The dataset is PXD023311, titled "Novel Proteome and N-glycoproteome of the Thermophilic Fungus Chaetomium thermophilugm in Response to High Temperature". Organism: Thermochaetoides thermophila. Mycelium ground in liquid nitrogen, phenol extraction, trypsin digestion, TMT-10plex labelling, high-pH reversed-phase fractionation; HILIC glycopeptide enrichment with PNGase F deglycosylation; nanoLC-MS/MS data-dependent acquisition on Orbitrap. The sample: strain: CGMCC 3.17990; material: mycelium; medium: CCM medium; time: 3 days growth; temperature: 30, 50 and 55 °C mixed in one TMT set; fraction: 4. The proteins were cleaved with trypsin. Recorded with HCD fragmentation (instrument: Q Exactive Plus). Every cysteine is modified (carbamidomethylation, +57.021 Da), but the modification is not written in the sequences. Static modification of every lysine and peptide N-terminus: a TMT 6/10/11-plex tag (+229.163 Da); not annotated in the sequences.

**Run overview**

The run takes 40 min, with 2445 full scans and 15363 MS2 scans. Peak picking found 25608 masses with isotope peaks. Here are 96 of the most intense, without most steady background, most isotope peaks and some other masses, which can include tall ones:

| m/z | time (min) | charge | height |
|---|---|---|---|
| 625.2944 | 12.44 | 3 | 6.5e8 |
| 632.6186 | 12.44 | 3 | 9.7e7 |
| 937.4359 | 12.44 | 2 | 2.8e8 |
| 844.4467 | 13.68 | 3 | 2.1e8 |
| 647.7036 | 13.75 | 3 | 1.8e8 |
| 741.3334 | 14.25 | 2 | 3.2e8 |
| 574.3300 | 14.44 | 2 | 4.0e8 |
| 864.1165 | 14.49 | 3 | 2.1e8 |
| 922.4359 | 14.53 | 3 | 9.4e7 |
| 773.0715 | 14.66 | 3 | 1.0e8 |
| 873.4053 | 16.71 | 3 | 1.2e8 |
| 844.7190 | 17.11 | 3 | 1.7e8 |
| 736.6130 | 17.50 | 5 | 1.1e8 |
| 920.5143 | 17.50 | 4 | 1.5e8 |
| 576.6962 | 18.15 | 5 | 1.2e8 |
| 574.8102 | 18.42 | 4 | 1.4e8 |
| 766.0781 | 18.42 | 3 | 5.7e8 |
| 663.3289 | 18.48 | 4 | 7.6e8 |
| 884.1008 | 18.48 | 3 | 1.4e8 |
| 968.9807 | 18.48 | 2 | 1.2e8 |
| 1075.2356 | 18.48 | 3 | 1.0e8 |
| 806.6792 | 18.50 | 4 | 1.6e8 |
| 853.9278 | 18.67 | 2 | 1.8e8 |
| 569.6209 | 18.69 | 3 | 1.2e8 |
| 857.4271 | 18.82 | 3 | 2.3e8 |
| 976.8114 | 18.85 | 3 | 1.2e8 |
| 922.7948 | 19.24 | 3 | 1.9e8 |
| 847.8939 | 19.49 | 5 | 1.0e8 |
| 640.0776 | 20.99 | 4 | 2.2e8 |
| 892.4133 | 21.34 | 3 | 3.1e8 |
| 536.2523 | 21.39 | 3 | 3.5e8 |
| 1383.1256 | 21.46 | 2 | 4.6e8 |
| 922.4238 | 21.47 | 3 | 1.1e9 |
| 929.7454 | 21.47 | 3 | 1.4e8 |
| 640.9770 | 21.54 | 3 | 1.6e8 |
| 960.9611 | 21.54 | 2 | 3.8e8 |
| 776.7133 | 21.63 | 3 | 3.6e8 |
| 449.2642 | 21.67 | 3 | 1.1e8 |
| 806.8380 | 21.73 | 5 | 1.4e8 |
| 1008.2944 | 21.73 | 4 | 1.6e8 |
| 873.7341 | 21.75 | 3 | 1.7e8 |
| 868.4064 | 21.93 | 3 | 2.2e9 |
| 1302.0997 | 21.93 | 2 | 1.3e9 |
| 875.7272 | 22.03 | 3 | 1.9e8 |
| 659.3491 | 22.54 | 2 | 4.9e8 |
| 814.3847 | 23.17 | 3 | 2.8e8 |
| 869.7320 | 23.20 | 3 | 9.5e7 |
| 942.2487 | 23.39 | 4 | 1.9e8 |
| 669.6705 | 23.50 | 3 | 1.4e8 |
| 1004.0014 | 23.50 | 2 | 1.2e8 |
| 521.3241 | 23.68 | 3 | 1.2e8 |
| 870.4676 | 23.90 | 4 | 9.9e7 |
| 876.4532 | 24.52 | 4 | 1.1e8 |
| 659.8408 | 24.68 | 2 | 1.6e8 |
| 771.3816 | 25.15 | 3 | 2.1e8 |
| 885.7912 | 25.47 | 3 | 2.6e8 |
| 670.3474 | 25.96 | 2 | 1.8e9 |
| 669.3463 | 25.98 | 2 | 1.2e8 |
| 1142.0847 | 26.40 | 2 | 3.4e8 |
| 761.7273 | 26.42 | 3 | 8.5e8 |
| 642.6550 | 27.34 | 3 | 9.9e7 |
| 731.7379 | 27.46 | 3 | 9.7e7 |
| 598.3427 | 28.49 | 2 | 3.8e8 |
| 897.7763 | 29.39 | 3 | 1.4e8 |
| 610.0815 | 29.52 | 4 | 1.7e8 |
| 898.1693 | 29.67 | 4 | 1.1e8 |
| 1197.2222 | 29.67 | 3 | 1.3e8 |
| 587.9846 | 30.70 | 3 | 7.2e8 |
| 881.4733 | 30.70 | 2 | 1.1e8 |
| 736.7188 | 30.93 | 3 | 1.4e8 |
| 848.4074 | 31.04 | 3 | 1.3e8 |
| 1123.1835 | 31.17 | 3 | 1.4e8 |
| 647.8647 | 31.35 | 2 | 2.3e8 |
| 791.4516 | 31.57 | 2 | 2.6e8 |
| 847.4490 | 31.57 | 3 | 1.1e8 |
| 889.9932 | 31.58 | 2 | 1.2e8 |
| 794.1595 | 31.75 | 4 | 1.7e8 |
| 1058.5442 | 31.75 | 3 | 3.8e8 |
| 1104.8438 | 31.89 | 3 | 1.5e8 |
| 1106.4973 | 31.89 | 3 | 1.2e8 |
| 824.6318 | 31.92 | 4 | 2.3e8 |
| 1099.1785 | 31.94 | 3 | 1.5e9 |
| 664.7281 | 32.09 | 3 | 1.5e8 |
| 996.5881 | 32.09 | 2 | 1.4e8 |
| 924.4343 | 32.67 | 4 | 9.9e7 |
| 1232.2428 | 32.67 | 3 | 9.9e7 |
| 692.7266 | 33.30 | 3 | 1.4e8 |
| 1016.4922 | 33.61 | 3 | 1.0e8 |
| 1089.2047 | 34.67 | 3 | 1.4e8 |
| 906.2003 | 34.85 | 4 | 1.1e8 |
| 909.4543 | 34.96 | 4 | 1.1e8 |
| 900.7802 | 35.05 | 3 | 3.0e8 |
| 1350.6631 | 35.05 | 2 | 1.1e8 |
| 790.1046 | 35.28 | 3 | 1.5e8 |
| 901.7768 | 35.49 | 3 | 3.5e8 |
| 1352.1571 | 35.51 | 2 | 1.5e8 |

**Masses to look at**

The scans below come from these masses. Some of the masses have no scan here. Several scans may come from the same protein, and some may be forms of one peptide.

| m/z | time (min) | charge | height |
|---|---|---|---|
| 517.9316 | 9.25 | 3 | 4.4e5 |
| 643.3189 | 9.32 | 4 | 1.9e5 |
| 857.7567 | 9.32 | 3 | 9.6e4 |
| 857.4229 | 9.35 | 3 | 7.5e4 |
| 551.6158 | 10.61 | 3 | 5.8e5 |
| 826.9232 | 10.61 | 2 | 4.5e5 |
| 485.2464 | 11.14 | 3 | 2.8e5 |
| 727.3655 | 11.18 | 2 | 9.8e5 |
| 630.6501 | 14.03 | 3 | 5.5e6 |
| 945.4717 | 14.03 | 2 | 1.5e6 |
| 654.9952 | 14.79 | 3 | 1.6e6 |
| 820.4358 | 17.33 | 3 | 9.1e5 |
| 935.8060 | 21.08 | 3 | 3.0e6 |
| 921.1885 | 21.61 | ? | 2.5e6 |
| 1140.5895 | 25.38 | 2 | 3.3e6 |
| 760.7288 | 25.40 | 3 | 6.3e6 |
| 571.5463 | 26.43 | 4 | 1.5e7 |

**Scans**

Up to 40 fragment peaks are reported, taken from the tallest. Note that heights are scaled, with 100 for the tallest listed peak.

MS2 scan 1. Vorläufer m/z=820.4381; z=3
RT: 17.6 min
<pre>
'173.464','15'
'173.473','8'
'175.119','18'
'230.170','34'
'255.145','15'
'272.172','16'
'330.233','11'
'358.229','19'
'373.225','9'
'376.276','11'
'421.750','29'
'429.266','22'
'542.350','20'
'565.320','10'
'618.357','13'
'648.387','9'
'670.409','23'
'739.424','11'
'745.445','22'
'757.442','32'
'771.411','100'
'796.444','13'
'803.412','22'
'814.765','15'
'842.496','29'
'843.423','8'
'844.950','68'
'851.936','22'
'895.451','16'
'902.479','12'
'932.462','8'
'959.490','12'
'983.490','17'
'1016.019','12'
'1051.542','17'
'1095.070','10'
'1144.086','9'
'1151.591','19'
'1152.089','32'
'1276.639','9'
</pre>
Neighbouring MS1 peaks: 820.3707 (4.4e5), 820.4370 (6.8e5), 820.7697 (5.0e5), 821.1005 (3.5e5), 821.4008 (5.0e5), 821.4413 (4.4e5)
Match: QALQSPPQSPGRPN(+0.98)GSGLANPR
Probability correct: 0.90
Close rivals: nothing close
Source protein: non-specific serine/threonine protein kinase (CTHT_0045140, G0S9A6, Chaetomium thermophilum)
What each peak is:
y1	175.119
y2	272.172
y8	771.411
y10	983.490
y16 2+	803.412
y17 2+	851.936
y18 2+	895.451
y20 2+	1016.019
y21 2+	1051.542
b1	358.229
b2	429.266
b3	542.350
b4	670.409
b5	757.442
b14 2+	844.950
y2-NH3	255.145
y13-NH3	1276.639
y17-NH3 2+	843.423
b5-H2O	739.424
a1	330.233
parent-NH3 3+	814.765
tag ion	230.170

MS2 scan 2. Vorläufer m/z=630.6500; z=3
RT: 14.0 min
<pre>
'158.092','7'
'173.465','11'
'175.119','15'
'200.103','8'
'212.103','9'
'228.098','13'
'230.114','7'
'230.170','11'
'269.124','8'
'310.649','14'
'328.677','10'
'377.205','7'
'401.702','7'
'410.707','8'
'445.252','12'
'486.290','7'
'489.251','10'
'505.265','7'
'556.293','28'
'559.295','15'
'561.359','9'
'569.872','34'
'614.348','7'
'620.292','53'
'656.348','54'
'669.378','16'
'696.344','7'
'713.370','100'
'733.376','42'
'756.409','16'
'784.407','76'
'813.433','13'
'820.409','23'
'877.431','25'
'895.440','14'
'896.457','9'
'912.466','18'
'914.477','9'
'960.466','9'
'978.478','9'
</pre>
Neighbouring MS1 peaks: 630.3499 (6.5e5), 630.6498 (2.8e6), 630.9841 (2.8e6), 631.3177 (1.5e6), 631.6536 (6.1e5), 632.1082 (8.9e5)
Match: M(+15.99)QDLSGTQAGPNAQAR
Probability correct: 0.99
Close rivals: nothing close
Source protein: RNA recognition motif-containing protein (CTHT_0069940, G0SHG5, Chaetomium thermophilum)
What each peak is:
y1	175.119
y4	445.252
y5	559.295
y6	656.348
y6 2+	328.677
y7	713.370
y8	784.407
y9	912.466
b1	377.205
b2	505.265
b3	620.292
b4	733.376
b5	820.409
b6	877.431
b7	978.478
y1-NH3	158.092
y7-NH3	696.344
y9-NH3	895.440
b3-CH4SO	556.293
b4-CH4SO	669.378
b5-CH4SO	756.409
b6-CH4SO	813.433
b7-CH4SO	914.477
b7-H2O	960.466
int QA	200.103
int PN	212.103
int TQ	230.114
int GPN	269.124
tag ion	230.170

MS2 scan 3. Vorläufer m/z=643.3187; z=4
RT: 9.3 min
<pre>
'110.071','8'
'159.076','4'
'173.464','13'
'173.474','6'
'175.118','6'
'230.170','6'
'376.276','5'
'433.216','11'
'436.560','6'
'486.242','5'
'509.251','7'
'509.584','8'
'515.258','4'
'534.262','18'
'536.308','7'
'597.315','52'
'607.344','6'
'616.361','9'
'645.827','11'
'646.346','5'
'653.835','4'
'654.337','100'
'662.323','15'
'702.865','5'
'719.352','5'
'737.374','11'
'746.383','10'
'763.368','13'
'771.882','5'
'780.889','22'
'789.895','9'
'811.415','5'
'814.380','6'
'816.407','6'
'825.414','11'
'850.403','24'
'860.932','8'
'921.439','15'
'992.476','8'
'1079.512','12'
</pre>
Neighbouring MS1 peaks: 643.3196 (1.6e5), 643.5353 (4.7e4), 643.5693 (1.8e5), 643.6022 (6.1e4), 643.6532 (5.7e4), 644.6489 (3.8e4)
Match: SHNRPASVDNPSSAASTQTGNSR
Probability correct: 0.99
Close rivals: nothing close
Source protein: PhoD-like phosphatase domain-containing protein (CTHT_0060160, G0SEY7, Chaetomium thermophilum)
What each peak is:
y1	175.118
y4	433.216
y5	534.262
y6	662.323
y7	763.368
y8	850.403
y9	921.439
y10	992.476
y11	1079.512
b9 2+	597.315
b10 2+	654.337
b10 3+	436.560
b11 2+	702.865
b12 2+	746.383
b13 2+	789.895
b14 2+	825.414
b15 2+	860.932
b10-NH3 2+	645.827
b12-H2O 2+	737.374
b13-H2O 2+	780.889
b14-H2O 2+	816.407
int AS	159.076
Imm-H	110.071
tag ion	230.170

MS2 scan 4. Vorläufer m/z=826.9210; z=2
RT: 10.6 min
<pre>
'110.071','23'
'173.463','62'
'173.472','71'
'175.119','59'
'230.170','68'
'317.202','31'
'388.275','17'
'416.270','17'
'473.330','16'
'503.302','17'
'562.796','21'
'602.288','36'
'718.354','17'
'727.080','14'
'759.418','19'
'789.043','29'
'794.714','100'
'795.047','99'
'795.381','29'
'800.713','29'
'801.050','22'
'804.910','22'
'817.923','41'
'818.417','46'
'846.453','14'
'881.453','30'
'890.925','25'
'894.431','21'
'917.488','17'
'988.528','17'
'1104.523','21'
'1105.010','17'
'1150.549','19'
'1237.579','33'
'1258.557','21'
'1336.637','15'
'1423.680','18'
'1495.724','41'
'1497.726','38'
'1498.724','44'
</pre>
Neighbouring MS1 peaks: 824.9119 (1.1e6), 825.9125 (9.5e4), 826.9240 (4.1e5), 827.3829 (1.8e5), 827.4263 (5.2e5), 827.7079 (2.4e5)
Match: SVSQQSAASSTTNR
Probability correct: 0.99
Close rivals: nothing close
Source protein: Rab-GAP TBC domain-containing protein (CTHT_0001680, G0RZ47, Chaetomium thermophilum)
What each peak is:
y1	175.119
y9	894.431
y11	1150.549
y12	1237.579
y13	1336.637
b1	317.202
b2	416.270
b3	503.302
b5	759.418
b6	846.453
b7	917.488
b8	988.528
y7-H2O	718.354
a2	388.275
parent-H2O 2+	817.923
parent-NH3 2+	818.417
tag ion	230.170

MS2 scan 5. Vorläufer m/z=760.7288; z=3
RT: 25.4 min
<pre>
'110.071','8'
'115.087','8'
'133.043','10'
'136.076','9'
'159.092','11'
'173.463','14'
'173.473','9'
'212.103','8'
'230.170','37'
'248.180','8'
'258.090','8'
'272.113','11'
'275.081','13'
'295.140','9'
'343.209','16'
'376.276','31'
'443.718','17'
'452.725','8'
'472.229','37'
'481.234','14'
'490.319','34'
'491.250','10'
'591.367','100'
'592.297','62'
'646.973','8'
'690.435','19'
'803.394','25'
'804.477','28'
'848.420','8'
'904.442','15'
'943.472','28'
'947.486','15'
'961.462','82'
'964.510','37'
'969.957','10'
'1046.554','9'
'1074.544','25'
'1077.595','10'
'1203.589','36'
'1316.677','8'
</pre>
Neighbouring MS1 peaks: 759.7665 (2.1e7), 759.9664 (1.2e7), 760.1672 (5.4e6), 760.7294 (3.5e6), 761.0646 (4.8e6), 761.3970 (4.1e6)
Match: CTTPNTGIEICNVTNK
Probability correct: 0.99
Close rivals: nothing close
Source protein: C3H1-type domain-containing protein (CTHT_0018490, G0S2U2, Chaetomium thermophilum)
What each peak is:
y1	376.276
y2	490.319
y3	591.367
y4	690.435
y5	804.477
y6	964.510
y7	1077.595
b2	491.250
b3	592.297
b5	803.394
b6	904.442
b7	961.462
b8	1074.544
b9	1203.589
b10	1316.677
y6-NH3	947.486
a8	1046.554
int PN	212.103
int CN	275.081
Imm-C(cam)	133.043
tag ion	230.170

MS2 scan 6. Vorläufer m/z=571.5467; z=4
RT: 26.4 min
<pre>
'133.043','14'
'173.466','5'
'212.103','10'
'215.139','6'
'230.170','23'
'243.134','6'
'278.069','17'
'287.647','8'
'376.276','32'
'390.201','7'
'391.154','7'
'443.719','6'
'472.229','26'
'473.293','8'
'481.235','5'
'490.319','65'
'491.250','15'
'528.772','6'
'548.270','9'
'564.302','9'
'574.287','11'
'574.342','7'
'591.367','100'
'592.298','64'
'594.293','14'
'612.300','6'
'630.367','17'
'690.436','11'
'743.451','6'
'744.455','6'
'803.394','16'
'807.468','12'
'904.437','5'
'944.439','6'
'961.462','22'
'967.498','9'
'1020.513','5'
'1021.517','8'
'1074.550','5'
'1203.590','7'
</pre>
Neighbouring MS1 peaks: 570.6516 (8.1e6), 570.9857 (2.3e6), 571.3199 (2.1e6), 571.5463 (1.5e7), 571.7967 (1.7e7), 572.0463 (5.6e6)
Match: CTTPNTGIEICN(+0.98)VTNK picked at isotope +2
Probability correct: 0.70
Close rivals: CTTPNTGIEICNVTNK picked at isotope +3, probability 0.20
Either deamidation, or the instrument picked a heavier isotope.
Source protein: C3H1-type domain-containing protein (CTHT_0018490, G0S2U2, Chaetomium thermophilum)
What each peak is for the leading candidate:
y1	376.276
y2	490.319
y3	591.367
y4	690.436
b1	390.201
b2	491.250
b3	592.298
b5	803.394
b6	904.437
b7	961.462
b8	1074.550
b9	1203.590
y2-NH3	473.293
y3-NH3	574.342
b3-H2O	574.287
b7-NH3	944.439
a3	564.302
int PN	212.103
int IE-CO	215.139
int IE	243.134
int PNTGIE	612.300
Imm-C(cam)	133.043
tag ion	230.170

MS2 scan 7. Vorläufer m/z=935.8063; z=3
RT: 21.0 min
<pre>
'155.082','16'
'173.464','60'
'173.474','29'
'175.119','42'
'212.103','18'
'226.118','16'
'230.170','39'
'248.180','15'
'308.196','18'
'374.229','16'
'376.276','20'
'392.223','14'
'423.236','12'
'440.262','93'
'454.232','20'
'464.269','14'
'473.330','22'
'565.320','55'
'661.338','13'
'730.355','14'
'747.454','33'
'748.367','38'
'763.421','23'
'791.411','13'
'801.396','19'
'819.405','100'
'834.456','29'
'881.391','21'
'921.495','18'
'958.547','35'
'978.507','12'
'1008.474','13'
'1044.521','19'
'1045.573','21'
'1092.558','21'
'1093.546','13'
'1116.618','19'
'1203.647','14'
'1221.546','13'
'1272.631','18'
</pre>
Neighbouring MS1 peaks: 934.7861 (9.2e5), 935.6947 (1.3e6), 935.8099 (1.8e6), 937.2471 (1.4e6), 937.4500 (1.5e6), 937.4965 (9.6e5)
Match: ESSQSAPGALDAGNSSASPNPPIPPAR picked at isotope +1
Probability correct: 0.45
Close rivals: ESSQSAPGALDAGN(+0.98)SSASPNPPIPPAR, probability 0.40
Either deamidation, or the instrument picked a heavier isotope.
Source protein: Actin interacting protein 3 C-terminal domain-containing protein (CTHT_0015710, G0S222, Chaetomium thermophilum)
What each peak is for the leading candidate:
y1	175.119
y4	440.262
y7	747.454
y7 2+	374.229
y9	958.547
y10	1045.573
y11	1116.618
y12	1203.647
b4	661.338
b5	748.367
b6	819.405
b9	1044.521
b11	1272.631
y4-NH3	423.236
b5-H2O	730.355
b6-H2O	801.396
a6	791.411
int PG	155.082
int PN	212.103
int APG	226.118
int PPI	308.196
int PGALD	454.232
tag ion	230.170

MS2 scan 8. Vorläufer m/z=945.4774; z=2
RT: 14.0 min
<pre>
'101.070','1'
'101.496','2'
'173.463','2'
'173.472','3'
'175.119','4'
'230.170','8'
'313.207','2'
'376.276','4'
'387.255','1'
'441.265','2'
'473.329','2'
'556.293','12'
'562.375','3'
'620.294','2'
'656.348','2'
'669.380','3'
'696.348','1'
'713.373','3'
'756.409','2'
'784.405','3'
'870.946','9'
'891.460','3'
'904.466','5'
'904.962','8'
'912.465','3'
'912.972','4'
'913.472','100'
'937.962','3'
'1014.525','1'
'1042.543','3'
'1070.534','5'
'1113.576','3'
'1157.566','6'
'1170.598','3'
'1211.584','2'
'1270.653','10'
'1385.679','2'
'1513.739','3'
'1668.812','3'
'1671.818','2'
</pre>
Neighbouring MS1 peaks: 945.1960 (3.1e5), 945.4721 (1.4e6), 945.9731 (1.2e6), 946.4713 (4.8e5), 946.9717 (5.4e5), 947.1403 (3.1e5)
The same neutral mass as scan 2, at another charge and at about the same time. Recurring here: that scan's b3, y1, y6, y7, y8 and y9.
Match: M(+15.99)QDLSGTQAGPNAQAR
Probability correct: 0.90
Close rivals: nothing close
Source protein: RNA recognition motif-containing protein (CTHT_0069940, G0SHG5, Chaetomium thermophilum)
What each peak is:
y1	175.119
y6	656.348
y7	713.373
y8	784.405
y9	912.465
y11	1070.534
y12	1157.566
y13	1270.653
y14	1385.679
y15	1513.739
b3	620.294
y7-NH3	696.348
b2-CH4SO	441.265
b3-CH4SO	556.293
b4-CH4SO	669.380
b5-CH4SO	756.409
b8-CH4SO	1042.543
b9-CH4SO	1113.576
b10-CH4SO	1170.598
parent-CH4SO 2+	913.472
Imm-Q	101.070
tag ion	230.170

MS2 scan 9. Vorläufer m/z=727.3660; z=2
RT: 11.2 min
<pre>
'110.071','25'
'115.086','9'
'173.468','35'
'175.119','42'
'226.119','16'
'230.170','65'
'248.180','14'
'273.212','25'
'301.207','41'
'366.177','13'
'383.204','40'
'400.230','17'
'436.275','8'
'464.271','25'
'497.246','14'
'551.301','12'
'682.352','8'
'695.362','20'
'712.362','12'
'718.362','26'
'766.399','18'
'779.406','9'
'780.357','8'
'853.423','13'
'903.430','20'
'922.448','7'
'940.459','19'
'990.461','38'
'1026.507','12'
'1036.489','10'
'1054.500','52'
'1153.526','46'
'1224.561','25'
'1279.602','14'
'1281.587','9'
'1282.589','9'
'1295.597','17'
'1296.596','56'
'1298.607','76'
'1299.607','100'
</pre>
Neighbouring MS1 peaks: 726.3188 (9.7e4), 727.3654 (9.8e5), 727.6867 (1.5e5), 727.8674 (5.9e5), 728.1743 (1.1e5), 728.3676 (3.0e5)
Match: AYSGSASSNPQR
Probability correct: 0.99
Close rivals: nothing close
Source protein: Calcium-transporting ATPase (CTHT_0042900, G0SAN4, Chaetomium thermophilum)
What each peak is:
y1	175.119
y3	400.230
y9	903.430
y10	990.461
y11	1153.526
b1	301.207
b2	464.271
b3	551.301
b5	695.362
b6	766.399
b7	853.423
b8	940.459
b9	1054.500
b11	1279.602
y3-NH3	383.204
y4-NH3	497.246
b8-H2O	922.448
b9-H2O	1036.489
a1	273.212
a2	436.275
a9	1026.507
parent-H2O 2+	718.362
int PQ	226.119
tag ion	230.170

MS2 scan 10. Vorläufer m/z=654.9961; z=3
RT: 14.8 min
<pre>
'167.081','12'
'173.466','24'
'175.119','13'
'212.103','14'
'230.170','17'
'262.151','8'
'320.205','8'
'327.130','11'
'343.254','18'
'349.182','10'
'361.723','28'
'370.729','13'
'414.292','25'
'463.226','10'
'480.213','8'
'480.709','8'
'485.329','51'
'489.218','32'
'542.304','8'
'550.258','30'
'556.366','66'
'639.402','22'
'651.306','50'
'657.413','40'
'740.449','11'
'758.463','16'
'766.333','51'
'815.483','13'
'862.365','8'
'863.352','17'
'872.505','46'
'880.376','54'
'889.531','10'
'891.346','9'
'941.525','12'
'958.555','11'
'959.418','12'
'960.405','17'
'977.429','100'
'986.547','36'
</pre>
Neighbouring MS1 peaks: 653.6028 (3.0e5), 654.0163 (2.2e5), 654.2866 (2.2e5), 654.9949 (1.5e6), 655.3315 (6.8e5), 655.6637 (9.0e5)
Match: IAAATTGGNPNDTSNSSR
Probability correct: 0.99
Close rivals: nothing close
Source protein: 3-hydroxybutyryl-CoA dehydrogenase-like protein (CTHT_0029120, G0S824, Chaetomium thermophilum)
What each peak is:
y1	175.119
y2	262.151
y3	349.182
y4	463.226
y5	550.258
y6	651.306
y7	766.333
y8	880.376
y9	977.429
y9 2+	489.218
b1	343.254
b2	414.292
b3	485.329
b4	556.366
b5	657.413
b6	758.463
b7	815.483
b8	872.505
b9	986.547
y8-H2O	862.365
y8-NH3	863.352
y9-H2O	959.418
y9-NH3	960.405
y9-H2O 2+	480.213
y9-NH3 2+	480.709
b5-H2O	639.402
b6-H2O	740.449
a9	958.555
int NP	212.103
int PND	327.130
tag ion	230.170

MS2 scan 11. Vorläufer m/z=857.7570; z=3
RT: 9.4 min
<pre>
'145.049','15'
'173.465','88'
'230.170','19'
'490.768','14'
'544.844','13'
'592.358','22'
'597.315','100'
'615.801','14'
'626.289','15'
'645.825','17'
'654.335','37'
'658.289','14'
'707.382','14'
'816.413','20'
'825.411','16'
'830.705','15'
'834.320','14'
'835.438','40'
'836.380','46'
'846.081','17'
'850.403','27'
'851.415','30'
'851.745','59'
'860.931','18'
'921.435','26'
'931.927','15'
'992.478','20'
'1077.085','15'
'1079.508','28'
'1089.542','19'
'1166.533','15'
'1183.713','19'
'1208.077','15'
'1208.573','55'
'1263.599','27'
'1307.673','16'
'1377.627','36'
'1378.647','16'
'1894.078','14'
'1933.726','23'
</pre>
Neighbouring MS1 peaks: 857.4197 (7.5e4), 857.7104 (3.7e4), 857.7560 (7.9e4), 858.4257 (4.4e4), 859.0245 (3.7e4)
Match: SHNRPASVDNPSSAASTQTGNSR picked at isotope +1
Probability correct: 0.90
Close rivals: nothing close
Source protein: PhoD-like phosphatase domain-containing protein (CTHT_0060160, G0SEY7, Chaetomium thermophilum)
What each peak is:
y8	850.403
y9	921.435
y10	992.478
y11	1079.508
y12	1166.533
y13	1263.599
y14	1377.627
b9 2+	597.315
b10	1307.673
b10 2+	654.335
b14 2+	825.411
b15 2+	860.931
b4-NH3	707.382
b10-NH3 2+	645.825
b14-H2O 2+	816.413
parent-H2O 3+	851.415
parent-NH3 3+	851.745
tag ion	230.170

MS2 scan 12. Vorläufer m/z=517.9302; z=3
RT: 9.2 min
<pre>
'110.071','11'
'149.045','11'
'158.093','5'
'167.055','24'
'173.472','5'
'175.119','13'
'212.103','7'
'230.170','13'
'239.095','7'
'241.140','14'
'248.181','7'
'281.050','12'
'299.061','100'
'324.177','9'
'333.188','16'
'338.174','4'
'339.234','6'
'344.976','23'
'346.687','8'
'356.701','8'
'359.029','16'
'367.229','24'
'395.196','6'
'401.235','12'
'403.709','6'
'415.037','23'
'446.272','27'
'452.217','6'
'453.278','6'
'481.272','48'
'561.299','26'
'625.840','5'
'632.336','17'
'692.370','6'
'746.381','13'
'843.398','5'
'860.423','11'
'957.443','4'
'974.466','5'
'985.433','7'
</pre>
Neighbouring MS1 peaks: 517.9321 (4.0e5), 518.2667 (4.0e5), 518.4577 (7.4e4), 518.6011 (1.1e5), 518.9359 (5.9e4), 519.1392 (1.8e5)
Match: HNPNNNADISAR
Probability correct: 0.99
Close rivals: nothing close
Source protein: C3H1-type domain-containing protein (CTHT_0018490, G0S2U2, Chaetomium thermophilum)
What each peak is:
y1	175.119
y3	333.188
y4	446.272
y5	561.299
y6	632.336
y7	746.381
y8	860.423
y9	974.466
b1	367.229
b2	481.272
b2 2+	241.140
b4	692.370
b4 2+	346.687
b5 2+	403.709
y1-NH3	158.093
y8-NH3	843.398
y9-NH3	957.443
b4-NH3 2+	338.174
b5-NH3 2+	395.196
b6-NH3 2+	452.217
a1	339.234
a2	453.278
int NP	212.103
Imm-H	110.071
tag ion	230.170

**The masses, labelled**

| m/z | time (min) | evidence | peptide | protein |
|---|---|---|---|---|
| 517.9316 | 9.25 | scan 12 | HNPNNNADISAR | C3H1-type domain-containing protein (G0S2U2) |
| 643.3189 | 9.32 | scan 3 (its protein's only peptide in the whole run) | SHNRPASVDNPSSAASTQTGNSR | PhoD-like phosphatase domain-containing protein (G0SEY7) (rests on one peptide) |
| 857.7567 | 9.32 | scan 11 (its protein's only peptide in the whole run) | SHNRPASVDNPSSAASTQTGNSR picked at isotope +1 | PhoD-like phosphatase domain-containing protein (G0SEY7) (rests on one peptide) |
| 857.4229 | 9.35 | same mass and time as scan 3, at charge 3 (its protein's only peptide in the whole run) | SHNRPASVDNPSSAASTQTGNSR | PhoD-like phosphatase domain-containing protein (G0SEY7) (rests on one peptide) |
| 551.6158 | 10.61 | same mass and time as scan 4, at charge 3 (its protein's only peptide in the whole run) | SVSQQSAASSTTNR | Rab-GAP TBC domain-containing protein (G0RZ47) (rests on one peptide) |
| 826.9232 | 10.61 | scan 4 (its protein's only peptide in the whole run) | SVSQQSAASSTTNR | Rab-GAP TBC domain-containing protein (G0RZ47) (rests on one peptide) |
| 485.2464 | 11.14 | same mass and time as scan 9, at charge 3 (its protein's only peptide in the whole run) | AYSGSASSNPQR | Calcium-transporting ATPase (G0SAN4) (rests on one peptide) |
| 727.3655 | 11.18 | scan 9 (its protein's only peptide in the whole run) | AYSGSASSNPQR | Calcium-transporting ATPase (G0SAN4) (rests on one peptide) |
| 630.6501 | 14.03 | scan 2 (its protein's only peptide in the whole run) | M(+15.99)QDLSGTQAGPNAQAR | RNA recognition motif-containing protein (G0SHG5) (rests on one peptide) |
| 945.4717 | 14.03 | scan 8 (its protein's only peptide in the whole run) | M(+15.99)QDLSGTQAGPNAQAR | RNA recognition motif-containing protein (G0SHG5) (rests on one peptide) |
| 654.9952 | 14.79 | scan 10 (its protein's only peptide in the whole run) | IAAATTGGNPNDTSNSSR | 3-hydroxybutyryl-CoA dehydrogenase-like protein (G0S824) (rests on one peptide) |
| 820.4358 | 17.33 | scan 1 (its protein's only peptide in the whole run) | QALQSPPQSPGRPN(+0.98)GSGLANPR | non-specific serine/threonine protein kinase (G0S9A6) (rests on one peptide) |
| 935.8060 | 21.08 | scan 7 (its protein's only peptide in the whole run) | ESSQSAPGALDAGNSSASPNPPIPPAR picked at isotope +1 (uncertain) | Actin interacting protein 3 C-terminal domain-containing protein (G0S222) (rests on one peptide) |
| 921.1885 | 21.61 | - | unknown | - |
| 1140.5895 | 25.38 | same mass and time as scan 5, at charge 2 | CTTPNTGIEICNVTNK | C3H1-type domain-containing protein (G0S2U2) |
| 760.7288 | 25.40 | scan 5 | CTTPNTGIEICNVTNK | C3H1-type domain-containing protein (G0S2U2) |
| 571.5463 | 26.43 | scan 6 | CTTPNTGIEICN(+0.98)VTNK picked at isotope +2 (uncertain) | C3H1-type domain-containing protein (G0S2U2) |

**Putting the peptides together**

- Scans 5, 6 and 12: 2 peptides of C3H1-type domain-containing protein (CTHT_0018490, G0S2U2, Chaetomium thermophilum). These scans cover residues 19-30 and 44-59 of its 162 residues.